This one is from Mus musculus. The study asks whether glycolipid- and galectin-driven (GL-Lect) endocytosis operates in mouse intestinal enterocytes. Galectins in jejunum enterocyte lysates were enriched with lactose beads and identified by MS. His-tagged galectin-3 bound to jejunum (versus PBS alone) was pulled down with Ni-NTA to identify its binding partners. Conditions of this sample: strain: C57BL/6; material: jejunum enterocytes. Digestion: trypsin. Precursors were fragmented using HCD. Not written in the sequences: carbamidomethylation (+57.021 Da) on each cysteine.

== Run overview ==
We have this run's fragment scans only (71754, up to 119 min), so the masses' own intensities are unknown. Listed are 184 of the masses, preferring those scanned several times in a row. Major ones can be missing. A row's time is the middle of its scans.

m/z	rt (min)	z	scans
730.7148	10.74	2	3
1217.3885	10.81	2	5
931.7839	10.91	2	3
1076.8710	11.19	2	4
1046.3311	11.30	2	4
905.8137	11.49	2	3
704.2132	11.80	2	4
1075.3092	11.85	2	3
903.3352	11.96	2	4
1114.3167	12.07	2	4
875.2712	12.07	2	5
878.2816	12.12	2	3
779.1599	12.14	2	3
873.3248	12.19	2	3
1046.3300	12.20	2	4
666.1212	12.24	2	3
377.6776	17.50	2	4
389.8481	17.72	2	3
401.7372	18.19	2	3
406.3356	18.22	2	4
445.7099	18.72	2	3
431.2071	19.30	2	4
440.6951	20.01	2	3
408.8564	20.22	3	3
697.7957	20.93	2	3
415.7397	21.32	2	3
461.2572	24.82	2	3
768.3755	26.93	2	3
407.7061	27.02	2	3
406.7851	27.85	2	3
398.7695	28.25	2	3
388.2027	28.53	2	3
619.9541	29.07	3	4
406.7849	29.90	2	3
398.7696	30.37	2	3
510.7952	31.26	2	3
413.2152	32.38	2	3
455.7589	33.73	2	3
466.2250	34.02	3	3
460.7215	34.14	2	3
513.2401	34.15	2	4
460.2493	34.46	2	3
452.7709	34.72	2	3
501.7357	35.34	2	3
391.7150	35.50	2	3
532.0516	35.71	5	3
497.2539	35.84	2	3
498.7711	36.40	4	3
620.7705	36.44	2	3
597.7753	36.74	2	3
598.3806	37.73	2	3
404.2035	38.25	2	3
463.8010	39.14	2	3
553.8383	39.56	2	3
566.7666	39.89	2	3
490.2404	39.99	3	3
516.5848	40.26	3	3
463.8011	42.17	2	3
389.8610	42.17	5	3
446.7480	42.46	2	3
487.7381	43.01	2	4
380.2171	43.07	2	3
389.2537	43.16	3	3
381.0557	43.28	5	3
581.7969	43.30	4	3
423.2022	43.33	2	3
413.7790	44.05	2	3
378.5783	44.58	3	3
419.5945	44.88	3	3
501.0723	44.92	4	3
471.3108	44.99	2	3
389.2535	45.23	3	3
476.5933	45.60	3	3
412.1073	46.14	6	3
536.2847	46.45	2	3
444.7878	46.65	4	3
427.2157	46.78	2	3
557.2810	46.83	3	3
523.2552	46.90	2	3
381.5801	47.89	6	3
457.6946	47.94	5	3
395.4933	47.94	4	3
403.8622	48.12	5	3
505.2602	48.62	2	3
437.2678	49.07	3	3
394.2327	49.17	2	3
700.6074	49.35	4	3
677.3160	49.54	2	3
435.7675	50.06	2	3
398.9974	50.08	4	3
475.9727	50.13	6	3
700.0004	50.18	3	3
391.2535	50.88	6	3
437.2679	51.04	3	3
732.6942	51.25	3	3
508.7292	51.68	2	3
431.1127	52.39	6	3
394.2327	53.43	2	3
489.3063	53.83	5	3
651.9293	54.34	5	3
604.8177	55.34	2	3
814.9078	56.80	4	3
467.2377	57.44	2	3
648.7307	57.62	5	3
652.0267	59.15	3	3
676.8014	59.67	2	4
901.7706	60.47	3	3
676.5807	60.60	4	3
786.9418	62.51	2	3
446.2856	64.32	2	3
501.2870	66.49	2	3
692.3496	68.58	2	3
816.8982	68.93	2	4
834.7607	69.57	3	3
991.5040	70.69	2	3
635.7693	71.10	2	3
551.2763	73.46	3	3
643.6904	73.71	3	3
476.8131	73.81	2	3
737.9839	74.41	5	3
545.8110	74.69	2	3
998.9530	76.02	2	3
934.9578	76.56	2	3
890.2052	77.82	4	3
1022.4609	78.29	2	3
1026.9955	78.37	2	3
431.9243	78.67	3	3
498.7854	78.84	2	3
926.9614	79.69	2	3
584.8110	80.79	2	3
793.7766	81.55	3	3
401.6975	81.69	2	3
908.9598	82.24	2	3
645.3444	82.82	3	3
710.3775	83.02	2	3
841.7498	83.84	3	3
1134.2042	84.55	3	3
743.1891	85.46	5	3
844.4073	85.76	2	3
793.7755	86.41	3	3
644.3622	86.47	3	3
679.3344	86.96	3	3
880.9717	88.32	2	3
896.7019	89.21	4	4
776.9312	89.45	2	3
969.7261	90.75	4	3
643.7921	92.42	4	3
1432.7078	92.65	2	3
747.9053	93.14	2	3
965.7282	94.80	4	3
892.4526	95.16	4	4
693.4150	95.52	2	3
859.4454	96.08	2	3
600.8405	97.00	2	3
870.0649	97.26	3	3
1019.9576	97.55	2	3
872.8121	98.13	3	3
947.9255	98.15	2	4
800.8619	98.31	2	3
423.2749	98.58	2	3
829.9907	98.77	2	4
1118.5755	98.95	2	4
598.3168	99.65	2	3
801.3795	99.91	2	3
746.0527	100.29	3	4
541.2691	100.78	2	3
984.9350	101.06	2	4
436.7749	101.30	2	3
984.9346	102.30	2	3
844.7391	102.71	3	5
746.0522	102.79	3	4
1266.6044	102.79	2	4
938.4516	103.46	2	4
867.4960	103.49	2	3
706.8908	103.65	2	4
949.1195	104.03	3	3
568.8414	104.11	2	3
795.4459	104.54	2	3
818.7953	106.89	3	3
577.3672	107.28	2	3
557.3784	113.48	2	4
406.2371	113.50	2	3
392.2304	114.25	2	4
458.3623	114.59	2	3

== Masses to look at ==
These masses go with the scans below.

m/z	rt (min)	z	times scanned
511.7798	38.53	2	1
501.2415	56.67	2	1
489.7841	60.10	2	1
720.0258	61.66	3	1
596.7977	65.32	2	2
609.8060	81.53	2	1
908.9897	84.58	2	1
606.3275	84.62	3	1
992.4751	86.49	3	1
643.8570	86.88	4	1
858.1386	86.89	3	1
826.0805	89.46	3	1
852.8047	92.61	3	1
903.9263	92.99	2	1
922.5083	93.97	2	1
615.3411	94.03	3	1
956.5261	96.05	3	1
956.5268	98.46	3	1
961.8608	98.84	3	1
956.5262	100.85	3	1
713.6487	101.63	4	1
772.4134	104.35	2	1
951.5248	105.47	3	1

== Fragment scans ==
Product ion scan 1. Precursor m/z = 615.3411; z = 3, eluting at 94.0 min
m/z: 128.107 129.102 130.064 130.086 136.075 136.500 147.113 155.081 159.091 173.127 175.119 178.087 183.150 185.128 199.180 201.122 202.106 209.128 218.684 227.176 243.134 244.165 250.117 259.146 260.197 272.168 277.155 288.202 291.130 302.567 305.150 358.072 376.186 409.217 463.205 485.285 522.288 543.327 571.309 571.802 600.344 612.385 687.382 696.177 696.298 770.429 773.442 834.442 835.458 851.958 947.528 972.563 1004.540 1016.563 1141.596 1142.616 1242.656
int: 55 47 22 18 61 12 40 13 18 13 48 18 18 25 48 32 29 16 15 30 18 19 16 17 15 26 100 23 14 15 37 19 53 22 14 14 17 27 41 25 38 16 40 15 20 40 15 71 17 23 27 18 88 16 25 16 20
Match: [+42.0106]-VYAILTHGIFSGPAISR (0.80); alternatively other (0.20)
Fragment matches:
277.155 a2
1004.540 y10
834.442 y8
136.075 immonium Y
376.186 b3
175.119 y1
199.180 internal IL-CO
571.309 y11^2
770.429 y15^2
687.382 y7
600.344 y6
305.150 b2
201.122 internal IS
227.176 internal IL
947.528 y9
543.327 y5
272.168 y5^2
1141.596 y11
185.128 internal AI
851.958 y16^2
409.217 y8-NH3^2
1242.656 y12
835.458 b16^2
173.127 internal IS-CO
155.081 internal GP

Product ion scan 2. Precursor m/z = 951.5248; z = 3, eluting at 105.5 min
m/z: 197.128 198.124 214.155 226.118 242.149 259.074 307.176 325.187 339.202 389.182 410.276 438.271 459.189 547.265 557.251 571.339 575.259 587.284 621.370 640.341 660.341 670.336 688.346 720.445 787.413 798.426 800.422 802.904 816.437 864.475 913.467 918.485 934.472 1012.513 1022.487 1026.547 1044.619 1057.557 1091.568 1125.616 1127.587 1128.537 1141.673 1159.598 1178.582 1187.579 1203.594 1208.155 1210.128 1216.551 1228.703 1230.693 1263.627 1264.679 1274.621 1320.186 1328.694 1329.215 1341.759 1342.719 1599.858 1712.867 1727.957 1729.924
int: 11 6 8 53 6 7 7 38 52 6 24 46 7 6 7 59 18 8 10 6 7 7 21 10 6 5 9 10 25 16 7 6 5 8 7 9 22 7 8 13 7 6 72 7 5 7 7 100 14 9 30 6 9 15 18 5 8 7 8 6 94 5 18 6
Match: not identified

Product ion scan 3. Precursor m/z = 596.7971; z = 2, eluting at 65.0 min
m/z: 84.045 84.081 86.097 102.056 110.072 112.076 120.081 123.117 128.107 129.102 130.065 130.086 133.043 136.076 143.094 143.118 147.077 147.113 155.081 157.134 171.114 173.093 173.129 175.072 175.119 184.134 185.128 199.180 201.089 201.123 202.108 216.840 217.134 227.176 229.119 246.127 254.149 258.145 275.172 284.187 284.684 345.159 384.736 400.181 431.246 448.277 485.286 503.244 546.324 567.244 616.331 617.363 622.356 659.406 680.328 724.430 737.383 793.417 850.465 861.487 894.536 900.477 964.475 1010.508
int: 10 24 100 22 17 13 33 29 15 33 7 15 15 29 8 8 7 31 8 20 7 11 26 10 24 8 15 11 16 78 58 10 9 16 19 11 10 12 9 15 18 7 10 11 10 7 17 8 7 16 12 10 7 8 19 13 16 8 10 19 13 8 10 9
Match: DIGNIISDAM[+15.9949]K (0.99)
Fragment matches:
86.097 immonium L/I
201.123 a2
129.102 y1-H2O
147.113 y1
84.081 immonium K-NH3
229.119 b2
680.328 y6
567.244 y5
130.086 y1-NH3
258.145 a3
616.331 y6-CH4SO
400.181 b4
964.475 y9
900.477 y9-CH4SO
793.417 y7
503.244 y5-CH4SO

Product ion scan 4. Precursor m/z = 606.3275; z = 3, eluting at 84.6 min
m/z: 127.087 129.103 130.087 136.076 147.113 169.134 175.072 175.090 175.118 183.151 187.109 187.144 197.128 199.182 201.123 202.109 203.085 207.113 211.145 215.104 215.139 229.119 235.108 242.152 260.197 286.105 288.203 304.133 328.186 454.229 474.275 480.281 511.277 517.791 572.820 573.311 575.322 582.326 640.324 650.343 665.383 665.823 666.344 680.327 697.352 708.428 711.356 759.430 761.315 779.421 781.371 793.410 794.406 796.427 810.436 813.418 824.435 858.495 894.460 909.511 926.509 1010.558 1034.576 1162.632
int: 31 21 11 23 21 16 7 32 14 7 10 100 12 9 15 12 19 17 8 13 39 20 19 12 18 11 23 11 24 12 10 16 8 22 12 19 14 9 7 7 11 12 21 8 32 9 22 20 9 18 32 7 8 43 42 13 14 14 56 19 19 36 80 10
Match: DLKPENLILDADGYLK (0.99)
Fragment matches:
894.460 y8
810.436 b7
781.371 y7
697.352 b6
136.076 immonium Y
666.344 y6
147.113 y1
129.103 y1-H2O
229.119 b2
260.197 y2
480.281 y4
201.123 a2
454.229 internal PENL
130.087 y1-NH3
680.327 b6-NH3
793.410 b7-NH3
Probably mixed in: TLIDVLQPLIAEHQAR, 3+, precursor 606.35. Ions: y1 175.118, b2 215.139, y4 511.277, y6 711.356, y7 824.435, y9 1034.576, y10 1162.632

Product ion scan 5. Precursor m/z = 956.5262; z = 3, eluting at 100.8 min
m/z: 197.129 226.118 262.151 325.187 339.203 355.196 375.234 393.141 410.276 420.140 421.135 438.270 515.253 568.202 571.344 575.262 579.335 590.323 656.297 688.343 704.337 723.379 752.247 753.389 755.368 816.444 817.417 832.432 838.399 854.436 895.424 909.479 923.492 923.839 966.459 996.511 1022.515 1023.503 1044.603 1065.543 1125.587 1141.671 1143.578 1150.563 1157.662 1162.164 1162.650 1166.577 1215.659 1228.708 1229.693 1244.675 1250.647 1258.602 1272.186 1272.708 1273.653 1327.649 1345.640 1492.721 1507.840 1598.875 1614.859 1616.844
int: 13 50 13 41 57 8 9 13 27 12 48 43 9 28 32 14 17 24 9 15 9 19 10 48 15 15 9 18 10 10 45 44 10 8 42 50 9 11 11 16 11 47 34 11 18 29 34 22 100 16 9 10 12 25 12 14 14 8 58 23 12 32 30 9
Match: VPQLP[+15.9949]GFSWIKPCLSPPNIVYIGLR (0.25); alternatively VPQLPGFSW[+15.9949]IKPCLSPPNIVYIGLR (0.15); alternatively other (0.60)
Fragment matches for the leading candidate:
1215.659 y21^2
339.203 internal PQL
1141.671 y10
438.270 b4
325.187 b3
1598.875 y14
571.344 y10^2
410.276 a4
590.323 b6-H2O
1228.708 y11
197.129 b2
1272.186 y22^2
704.337 internal P[+15.9949]GFSWI
355.196 internal QLP[+15.9949]

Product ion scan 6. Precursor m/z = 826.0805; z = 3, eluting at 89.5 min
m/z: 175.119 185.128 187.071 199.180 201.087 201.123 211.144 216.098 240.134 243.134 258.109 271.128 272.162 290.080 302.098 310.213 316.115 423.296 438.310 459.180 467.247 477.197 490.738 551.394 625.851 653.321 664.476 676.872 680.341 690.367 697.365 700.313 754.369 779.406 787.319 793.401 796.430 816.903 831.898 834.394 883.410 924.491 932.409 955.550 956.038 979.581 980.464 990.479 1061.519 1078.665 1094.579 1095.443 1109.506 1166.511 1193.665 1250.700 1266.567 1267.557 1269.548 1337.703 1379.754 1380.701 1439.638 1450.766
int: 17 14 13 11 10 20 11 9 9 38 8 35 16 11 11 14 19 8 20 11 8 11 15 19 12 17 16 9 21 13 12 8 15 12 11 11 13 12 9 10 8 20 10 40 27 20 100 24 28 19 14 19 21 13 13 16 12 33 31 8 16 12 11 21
Match: QPFPNIVQLGLCEPETSEVYR (0.99)
Fragment matches:
980.464 y8
1269.548 y10
1109.506 y9
680.341 b6-NH3
924.491 b8
653.321 y5
175.119 y1
754.369 y6
490.738 y8^2
796.430 b7
697.365 b6
779.406 b7-NH3
1439.638 y12
831.898 y14-H2O^2
883.410 y7

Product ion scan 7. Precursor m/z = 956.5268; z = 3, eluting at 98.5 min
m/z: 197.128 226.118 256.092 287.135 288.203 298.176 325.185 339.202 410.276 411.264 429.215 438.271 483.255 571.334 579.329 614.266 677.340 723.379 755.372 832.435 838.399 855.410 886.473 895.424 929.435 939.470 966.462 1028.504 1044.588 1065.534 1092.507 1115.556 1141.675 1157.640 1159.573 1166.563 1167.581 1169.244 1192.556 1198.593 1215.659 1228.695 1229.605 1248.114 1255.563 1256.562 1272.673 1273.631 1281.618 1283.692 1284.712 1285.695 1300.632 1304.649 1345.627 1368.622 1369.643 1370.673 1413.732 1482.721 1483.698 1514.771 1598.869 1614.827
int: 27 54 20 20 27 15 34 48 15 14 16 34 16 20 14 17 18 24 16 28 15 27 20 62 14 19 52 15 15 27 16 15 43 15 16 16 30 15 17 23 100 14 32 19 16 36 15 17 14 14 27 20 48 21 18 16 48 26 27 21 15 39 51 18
Match: VPQLP[+15.9949]GFSWIKPCLSPPNIVYIGLR (0.20); alternatively VPQLPGFSW[+15.9949]IKPCLSPPNIVYIGLR (0.15); alternatively other (0.65)
Fragment matches for the leading candidate:
1215.659 y21^2
1598.869 y14
339.202 internal PQL
1141.675 y10
438.271 b4
325.185 b3
197.128 b2
288.203 y2
571.334 y10^2
755.372 b13-NH3^2
410.276 a4
298.176 internal LSP
1028.504 b9
1228.695 y11

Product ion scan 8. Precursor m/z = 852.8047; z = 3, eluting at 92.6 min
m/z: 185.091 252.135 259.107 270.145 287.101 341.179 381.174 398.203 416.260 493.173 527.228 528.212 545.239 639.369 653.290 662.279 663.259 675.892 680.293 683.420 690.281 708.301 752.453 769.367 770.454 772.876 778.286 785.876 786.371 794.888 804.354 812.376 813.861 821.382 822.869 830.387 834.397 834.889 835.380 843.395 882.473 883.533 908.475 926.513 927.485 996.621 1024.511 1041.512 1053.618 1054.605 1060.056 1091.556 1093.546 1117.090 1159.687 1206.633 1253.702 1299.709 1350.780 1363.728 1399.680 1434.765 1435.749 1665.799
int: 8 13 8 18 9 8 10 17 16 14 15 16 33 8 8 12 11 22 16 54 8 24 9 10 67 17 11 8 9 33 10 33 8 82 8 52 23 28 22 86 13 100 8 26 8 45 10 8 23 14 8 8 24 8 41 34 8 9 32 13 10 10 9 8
Match: AGPVLSVSHGMGIPSIGIMLHELIK (0.60); alternatively other (0.40)
Fragment matches:
1206.633 b13
1350.780 y12
1093.546 b12
1053.618 y9
675.892 y12^2
752.453 y6
1060.056 y20^2

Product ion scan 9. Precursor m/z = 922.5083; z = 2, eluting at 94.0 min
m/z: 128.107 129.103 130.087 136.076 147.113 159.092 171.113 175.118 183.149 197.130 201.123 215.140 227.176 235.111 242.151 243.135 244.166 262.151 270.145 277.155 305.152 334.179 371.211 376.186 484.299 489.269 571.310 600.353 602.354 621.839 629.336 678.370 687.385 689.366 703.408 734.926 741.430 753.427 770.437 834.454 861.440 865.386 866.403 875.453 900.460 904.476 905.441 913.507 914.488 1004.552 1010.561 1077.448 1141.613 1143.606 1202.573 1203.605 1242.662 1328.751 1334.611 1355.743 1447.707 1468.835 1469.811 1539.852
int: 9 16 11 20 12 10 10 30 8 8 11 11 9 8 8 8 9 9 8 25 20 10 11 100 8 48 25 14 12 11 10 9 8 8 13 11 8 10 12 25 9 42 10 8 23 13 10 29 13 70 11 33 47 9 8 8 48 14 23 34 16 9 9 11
Match: [+42.0106]-VYAILTHGIFSGPAISR (0.85); alternatively other (0.15)
Fragment matches:
376.186 b3
1004.552 y10
1242.662 y12
489.269 b4
1141.613 y11
1355.743 y13
175.118 y1
913.507 precursor-H2O^2
834.454 y8
571.310 y11^2
277.155 a2
136.076 immonium Y
305.152 b2
600.353 y6
703.408 b6
602.354 b5
770.437 y15^2
1539.852 y15
1010.561 b9
201.123 internal IS
621.839 y12^2
215.140 internal LT
734.926 y14^2
171.113 internal GI
678.370 y13^2
227.176 internal IL
1468.835 y14
262.151 y2
197.130 internal LT-H2O
687.385 y7

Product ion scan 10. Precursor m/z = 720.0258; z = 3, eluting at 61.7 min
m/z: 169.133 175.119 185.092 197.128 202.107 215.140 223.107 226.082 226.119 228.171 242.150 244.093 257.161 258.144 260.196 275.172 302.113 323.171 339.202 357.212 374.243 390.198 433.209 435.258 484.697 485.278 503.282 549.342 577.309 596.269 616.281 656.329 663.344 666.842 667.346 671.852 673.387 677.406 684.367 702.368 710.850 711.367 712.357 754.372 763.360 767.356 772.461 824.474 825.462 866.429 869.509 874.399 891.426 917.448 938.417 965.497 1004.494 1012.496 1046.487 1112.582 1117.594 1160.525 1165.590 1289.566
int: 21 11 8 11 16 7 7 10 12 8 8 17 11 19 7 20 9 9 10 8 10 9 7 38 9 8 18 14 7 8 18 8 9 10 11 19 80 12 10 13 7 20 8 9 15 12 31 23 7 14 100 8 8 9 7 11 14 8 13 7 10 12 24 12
Match: VKEFYSYENEPVGIENLK (0.99)
Fragment matches:
869.509 y8
673.387 y6
435.258 y8^2
772.461 y7
169.133 internal PV-CO
258.144 internal KE
503.282 y4
244.093 internal EN
1046.487 b8
1160.525 b9
1289.566 b10
667.346 b5
197.128 internal PV
339.202 b3-H2O
374.243 y3
226.082 internal EN-H2O
754.372 b6
917.448 b7
485.278 y4-H2O
228.171 b2
357.212 b3
260.196 y2
1112.582 y10

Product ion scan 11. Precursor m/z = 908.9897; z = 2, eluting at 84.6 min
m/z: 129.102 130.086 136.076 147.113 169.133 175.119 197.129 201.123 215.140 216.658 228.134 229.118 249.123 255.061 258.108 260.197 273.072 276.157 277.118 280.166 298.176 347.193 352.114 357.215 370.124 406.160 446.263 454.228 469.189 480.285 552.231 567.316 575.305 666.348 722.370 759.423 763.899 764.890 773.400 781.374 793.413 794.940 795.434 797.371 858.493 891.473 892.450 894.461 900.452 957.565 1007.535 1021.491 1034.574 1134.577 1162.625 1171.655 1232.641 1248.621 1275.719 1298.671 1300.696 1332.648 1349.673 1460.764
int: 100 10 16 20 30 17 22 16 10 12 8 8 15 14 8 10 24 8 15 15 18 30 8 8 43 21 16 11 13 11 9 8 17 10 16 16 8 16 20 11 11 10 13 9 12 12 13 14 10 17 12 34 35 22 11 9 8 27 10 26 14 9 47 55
The same neutral mass as scan 4, at another charge and at about the same time. The peaks in common include that scan's b2, y1, y2, y4, y6, y7 and y8.
Match: DLKPENLILDADGYLK (0.99)
Fragment matches:
129.102 y1-H2O
1460.764 y13
147.113 y1
722.370 y13-NH3^2
136.076 immonium Y
201.123 a2
894.461 y8
1007.535 y9
454.228 internal PENL
793.413 b7-NH3
480.285 y4
781.374 y7
794.940 y14^2
666.348 y6
260.197 y2
130.086 y1-NH3
567.316 b10-H2O^2
229.118 b2
357.215 b3

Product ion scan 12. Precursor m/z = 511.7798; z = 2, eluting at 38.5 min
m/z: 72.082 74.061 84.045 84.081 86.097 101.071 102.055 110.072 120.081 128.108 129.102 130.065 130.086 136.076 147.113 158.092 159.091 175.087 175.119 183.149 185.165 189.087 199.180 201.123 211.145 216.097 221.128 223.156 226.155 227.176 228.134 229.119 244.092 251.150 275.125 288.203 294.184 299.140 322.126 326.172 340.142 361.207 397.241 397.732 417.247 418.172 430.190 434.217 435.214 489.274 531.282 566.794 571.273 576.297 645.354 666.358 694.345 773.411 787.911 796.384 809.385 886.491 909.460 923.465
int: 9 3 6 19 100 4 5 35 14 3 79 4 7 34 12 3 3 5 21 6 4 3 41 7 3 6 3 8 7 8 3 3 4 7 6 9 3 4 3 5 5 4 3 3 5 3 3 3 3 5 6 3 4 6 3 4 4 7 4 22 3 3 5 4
Match: IIGYSQVDK (0.99)
Fragment matches:
86.097 immonium L/I
129.102 y1-H2O
199.180 a2
136.076 immonium Y
796.384 y7
84.081 immonium K-NH3
147.113 y1
72.082 immonium V
227.176 b2
130.086 y1-NH3
576.297 y5
216.097 internal SQ
84.045 immonium Q-NH3
489.274 y4
909.460 y8
101.071 immonium Q
361.207 y3
228.134 internal QV
430.190 internal SQVD

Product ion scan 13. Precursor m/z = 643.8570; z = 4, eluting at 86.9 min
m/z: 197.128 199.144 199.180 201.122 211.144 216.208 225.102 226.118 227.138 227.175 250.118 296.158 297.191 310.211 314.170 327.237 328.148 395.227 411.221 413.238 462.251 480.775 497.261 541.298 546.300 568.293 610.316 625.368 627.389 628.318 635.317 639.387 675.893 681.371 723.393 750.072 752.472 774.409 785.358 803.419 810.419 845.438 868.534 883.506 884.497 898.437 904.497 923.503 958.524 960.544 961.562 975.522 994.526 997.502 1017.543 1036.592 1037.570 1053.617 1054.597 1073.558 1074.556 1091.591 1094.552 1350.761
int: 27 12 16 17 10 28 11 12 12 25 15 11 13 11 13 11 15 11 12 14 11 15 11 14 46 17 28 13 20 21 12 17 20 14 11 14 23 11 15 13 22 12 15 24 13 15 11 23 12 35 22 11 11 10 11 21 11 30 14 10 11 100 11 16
Match: AGPVLSVSHGM[+15.9949]GIPSIGIMLHELIK (0.90)
Fragment matches:
1053.617 y9
883.506 y7
752.472 y6
1036.592 y9-NH3
675.893 y12^2
639.387 y5
1350.761 y12
750.072 y21^3
845.438 b18^2
226.118 b3
958.524 b20-H2O^2

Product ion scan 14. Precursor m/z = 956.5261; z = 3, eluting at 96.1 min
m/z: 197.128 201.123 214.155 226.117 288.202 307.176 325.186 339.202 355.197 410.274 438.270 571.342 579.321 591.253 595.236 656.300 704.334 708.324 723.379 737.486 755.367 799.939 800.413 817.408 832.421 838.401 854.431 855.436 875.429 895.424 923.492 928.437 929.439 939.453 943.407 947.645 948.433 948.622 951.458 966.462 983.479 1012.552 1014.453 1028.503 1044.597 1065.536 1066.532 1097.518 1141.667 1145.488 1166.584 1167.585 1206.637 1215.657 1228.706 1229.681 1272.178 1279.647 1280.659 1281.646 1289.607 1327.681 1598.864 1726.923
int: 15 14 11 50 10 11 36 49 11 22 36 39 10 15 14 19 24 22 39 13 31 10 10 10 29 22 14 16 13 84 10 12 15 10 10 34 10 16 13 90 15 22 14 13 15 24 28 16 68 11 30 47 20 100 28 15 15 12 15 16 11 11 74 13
Match: VPQLP[+15.9949]GFSWIKPCLSPPNIVYIGLR (0.20); alternatively VPQLPGFSW[+15.9949]IKPCLSPPNIVYIGLR (0.15); alternatively other (0.65)
Fragment matches for the leading candidate:
1215.657 y21^2
1598.864 y14
1141.667 y10
339.202 internal PQL
571.342 y10^2
325.186 b3
438.270 b4
1228.706 y11
704.334 internal P[+15.9949]GFSWI
410.274 a4
1206.637 y21-H2O^2
855.436 b15-NH3^2
1272.178 y22^2
591.253 internal P[+15.9949]GFSW
197.128 b2
1028.503 b9
355.197 internal QLP[+15.9949]
307.176 b3-H2O
799.939 y14^2
288.202 y2

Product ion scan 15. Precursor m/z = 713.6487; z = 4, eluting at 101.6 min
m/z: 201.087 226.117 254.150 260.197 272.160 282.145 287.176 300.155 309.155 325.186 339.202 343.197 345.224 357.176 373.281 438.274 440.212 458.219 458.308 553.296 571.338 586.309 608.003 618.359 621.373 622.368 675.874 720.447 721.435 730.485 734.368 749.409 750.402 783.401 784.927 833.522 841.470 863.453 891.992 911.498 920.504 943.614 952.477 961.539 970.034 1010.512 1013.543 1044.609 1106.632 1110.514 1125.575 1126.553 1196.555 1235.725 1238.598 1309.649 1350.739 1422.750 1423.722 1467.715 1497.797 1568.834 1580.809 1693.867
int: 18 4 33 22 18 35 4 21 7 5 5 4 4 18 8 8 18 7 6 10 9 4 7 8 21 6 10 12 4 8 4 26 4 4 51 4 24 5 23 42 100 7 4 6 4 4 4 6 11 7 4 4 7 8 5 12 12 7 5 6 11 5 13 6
Match: VPQLPGFSWIKPCLSPPNIVYIGLR (0.90)
Fragment matches:
621.373 y5
1350.739 b12
720.447 y6
675.874 b12^2
571.338 y10^2
438.274 b4
618.359 b11-H2O^2
1044.609 y9
458.308 y4
1693.867 b15-NH3
325.186 b3
345.224 y3
833.522 y7

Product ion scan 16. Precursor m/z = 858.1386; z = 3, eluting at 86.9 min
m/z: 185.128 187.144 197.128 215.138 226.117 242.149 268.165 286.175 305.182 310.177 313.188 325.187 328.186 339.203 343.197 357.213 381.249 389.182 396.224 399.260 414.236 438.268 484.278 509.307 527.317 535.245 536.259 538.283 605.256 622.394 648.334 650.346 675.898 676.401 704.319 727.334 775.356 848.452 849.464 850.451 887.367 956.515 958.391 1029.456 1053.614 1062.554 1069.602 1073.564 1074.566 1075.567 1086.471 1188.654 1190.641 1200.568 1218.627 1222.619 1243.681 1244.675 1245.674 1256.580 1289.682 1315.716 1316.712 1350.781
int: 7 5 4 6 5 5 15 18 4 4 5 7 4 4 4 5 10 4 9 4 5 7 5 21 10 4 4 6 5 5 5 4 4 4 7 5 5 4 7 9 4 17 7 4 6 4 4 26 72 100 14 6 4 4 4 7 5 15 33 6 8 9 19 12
The same neutral mass as scan 13, in a different charge state and at about the same time. Shared peaks include that scan's b3, y9, y12 and y12^2.
Match: AGPVLSVSHGM[+15.9949]GIPSIGIMLHELIK (0.90)
Fragment matches:
1350.781 y12
527.317 y9^2
1222.619 b13
438.268 b5
325.187 b4
1053.614 y9
187.144 y3^2
226.117 b3
676.401 y12^2 isotope
675.898 y12^2
848.452 b9
Probably mixed in: AITIAGIPQSIIECVK, 2+, precursor 856.99. Ions: b2 185.128, b3 286.175, b4 399.260, y5 648.334, y9 1073.564

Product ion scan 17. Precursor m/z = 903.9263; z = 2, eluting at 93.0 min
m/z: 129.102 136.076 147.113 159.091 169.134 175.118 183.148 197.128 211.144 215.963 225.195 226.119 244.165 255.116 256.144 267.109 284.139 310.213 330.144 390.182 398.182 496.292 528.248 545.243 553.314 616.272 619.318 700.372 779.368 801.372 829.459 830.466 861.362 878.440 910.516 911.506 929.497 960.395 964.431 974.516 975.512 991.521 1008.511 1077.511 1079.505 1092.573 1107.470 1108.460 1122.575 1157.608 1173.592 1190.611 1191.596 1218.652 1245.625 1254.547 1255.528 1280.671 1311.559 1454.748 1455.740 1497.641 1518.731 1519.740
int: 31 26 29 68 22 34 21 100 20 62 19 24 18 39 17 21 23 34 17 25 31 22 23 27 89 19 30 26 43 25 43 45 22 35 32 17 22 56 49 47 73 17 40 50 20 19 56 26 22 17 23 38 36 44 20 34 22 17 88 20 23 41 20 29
Match: [+26.0157]-LGIWGFFSTEDEHSR (0.85); alternatively other (0.15)
Fragment matches:
197.128 b2
553.314 b5
1311.559 y11
159.091 immonium W
960.395 y8
1107.470 y9
1497.641 y12
310.213 b3
175.118 y1
1254.547 y10
528.248 y4
496.292 b4
169.134 a2

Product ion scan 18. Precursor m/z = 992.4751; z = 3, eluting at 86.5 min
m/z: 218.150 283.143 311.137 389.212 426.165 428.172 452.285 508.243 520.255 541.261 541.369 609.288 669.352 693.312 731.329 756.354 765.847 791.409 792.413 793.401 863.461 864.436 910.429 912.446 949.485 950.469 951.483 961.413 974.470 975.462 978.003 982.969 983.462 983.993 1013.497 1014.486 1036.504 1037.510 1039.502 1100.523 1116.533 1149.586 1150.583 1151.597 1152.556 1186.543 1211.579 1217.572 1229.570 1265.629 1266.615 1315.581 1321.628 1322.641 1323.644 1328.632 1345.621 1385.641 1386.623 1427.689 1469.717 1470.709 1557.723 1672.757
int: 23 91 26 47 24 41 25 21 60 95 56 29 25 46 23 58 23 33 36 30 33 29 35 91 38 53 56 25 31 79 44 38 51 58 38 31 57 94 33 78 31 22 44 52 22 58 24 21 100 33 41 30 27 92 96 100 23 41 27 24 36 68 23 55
Match: DPTNIKW[+15.9949]GEAGAEYVVESTGVFTTMEK (0.65); alternatively other (0.35)
Fragment matches:
1229.570 y11
1328.632 y12
541.261 b5
1322.641 y24-H2O^2
912.446 y8
1100.523 y10
520.255 b9-H2O^2
756.354 y6
693.312 b13^2
428.172 b4
1385.641 b13
1013.497 y9
910.429 b8-H2O
1039.502 b9-H2O
1265.629 y23-H2O^2
609.288 y5
669.352 b6
1427.689 y13
1211.579 y11-H2O
765.847 b14-H2O^2
508.243 y4

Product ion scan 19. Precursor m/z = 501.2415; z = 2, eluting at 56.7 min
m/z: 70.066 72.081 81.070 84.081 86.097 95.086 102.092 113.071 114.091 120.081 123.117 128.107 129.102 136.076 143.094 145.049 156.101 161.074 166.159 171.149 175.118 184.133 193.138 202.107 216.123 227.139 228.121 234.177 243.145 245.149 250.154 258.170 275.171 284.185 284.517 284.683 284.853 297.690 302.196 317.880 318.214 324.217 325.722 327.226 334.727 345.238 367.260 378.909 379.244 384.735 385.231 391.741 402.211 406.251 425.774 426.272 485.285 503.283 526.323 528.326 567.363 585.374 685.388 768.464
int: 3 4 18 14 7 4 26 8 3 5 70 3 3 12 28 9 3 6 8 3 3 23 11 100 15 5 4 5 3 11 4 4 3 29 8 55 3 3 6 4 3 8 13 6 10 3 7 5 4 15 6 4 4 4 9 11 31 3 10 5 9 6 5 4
Match: GMYFLDQK (0.90)
Fragment matches:
84.081 immonium K-NH3
136.076 immonium Y
86.097 immonium L/I
161.074 a2
120.081 immonium F
129.102 y1-H2O
503.283 y4
275.171 y2

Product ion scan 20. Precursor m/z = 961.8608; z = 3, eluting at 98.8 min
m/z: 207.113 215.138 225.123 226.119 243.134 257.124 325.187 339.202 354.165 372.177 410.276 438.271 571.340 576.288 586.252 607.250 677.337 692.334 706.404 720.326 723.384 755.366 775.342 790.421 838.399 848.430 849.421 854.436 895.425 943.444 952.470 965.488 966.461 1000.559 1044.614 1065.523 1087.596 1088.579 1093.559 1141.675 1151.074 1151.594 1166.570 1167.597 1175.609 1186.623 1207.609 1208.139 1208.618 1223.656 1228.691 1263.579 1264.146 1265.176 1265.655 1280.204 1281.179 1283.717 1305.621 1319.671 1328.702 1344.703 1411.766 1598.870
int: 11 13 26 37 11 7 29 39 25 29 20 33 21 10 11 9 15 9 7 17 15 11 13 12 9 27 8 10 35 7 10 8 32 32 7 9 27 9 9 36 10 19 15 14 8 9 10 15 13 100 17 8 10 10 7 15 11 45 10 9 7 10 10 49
Match: VPQLPGFSW[+31.9898]IKPCLSPPNIVYIGLR (0.35); alternatively other (0.65)
Fragment matches:
1223.656 y21^2
1598.870 y14
339.202 internal PQL
1141.675 y10
438.271 b4
325.187 b3
571.340 y10^2
410.276 a4
1228.691 y11
1280.204 y22^2
607.250 internal PGFSW[+31.9898]
1044.614 y9

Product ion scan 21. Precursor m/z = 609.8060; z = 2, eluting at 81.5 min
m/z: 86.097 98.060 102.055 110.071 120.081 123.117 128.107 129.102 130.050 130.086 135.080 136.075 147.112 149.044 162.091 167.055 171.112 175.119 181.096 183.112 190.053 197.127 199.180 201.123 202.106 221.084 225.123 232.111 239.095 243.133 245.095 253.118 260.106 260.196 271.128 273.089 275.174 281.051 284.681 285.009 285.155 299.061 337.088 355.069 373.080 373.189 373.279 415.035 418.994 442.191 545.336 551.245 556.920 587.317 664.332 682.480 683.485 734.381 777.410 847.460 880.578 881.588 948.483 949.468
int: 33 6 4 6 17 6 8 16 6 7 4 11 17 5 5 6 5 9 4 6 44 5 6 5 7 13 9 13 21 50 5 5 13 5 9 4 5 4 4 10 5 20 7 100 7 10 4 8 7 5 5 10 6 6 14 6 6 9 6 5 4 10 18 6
Match: [+42.0106]-DIGNIISDAMK (0.75); alternatively other (0.25)
Fragment matches:
243.133 a2
86.097 immonium L/I
948.483 y9
147.112 y1
129.102 y1-H2O
664.332 y6
551.245 y5
271.128 b2
130.086 y1-NH3
130.050 a1
777.410 y7
442.191 b4
285.155 internal IGN
253.118 b2-H2O

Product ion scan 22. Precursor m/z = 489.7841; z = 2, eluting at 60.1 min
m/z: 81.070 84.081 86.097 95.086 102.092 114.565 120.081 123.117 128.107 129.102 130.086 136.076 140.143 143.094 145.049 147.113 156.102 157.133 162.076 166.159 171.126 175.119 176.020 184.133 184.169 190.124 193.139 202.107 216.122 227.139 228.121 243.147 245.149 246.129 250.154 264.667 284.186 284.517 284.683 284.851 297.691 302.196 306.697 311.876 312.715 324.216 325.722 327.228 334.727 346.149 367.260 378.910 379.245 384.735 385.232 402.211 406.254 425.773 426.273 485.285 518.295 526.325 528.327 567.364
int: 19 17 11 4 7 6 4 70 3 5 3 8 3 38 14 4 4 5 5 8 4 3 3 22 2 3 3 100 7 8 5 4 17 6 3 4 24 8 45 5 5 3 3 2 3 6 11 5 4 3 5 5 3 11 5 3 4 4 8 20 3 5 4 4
Match: ALYLLETR (0.90)
Fragment matches:
86.097 immonium L/I
136.076 immonium Y
157.133 a2
518.295 y4
175.119 y1

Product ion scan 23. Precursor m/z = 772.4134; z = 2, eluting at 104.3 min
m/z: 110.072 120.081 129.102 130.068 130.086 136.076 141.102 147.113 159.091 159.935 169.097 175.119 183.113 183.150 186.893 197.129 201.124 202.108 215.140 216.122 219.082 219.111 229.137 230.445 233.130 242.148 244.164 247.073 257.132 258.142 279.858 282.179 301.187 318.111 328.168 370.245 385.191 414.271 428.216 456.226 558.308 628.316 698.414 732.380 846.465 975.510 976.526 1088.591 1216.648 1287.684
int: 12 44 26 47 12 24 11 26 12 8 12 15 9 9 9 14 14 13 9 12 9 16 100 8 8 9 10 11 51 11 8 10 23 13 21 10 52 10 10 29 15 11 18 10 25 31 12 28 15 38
Match: [+26.0157]-VMAGALEGDLFIGPK (0.45); alternatively [+26.0157]-VMAGALEGDIFIGPK (0.45); alternatively other (0.10)
Fragment matches for the leading candidate:
229.137 a2
385.191 b4
257.132 b2
120.081 immonium F
1287.684 y13
975.510 y9
456.226 b5
1088.591 y10
129.102 y1-H2O
147.113 y1
846.465 y8
301.187 y3
328.168 b3
1216.648 y12
130.086 y1-NH3
414.271 y4
244.164 y2
242.148 internal GAL

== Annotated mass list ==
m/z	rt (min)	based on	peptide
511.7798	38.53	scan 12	IIGYSQVDK
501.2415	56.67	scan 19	GMYFLDQK
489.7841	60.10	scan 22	ALYLLETR
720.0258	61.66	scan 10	VKEFYSYENEPVGIENLK
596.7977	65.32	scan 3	DIGNIISDAM[+15.9949]K
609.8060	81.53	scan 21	[+42.0106]-DIGNIISDAMK (uncertain)
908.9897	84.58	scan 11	DLKPENLILDADGYLK
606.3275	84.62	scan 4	DLKPENLILDADGYLK
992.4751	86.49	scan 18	DPTNIKW[+15.9949]GEAGAEYVVESTGVFTTMEK (uncertain)
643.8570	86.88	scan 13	AGPVLSVSHGM[+15.9949]GIPSIGIMLHELIK
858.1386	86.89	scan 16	AGPVLSVSHGM[+15.9949]GIPSIGIMLHELIK
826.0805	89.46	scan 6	QPFPNIVQLGLCEPETSEVYR
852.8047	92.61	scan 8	AGPVLSVSHGMGIPSIGIMLHELIK (uncertain)
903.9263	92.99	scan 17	[+26.0157]-LGIWGFFSTEDEHSR
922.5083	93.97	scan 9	[+42.0106]-VYAILTHGIFSGPAISR
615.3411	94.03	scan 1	[+42.0106]-VYAILTHGIFSGPAISR (uncertain)
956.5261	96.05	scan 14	VPQLP[+15.9949]GFSWIKPCLSPPNIVYIGLR (only a guess)
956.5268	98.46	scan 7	VPQLP[+15.9949]GFSWIKPCLSPPNIVYIGLR (only a guess)
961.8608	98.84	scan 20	VPQLPGFSW[+31.9898]IKPCLSPPNIVYIGLR (only a guess)
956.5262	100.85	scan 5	VPQLP[+15.9949]GFSWIKPCLSPPNIVYIGLR (only a guess)
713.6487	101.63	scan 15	VPQLPGFSWIKPCLSPPNIVYIGLR
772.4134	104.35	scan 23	[+26.0157]-VMAGALEGDLFIGPK (I or L uncertain)
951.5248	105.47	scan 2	unknown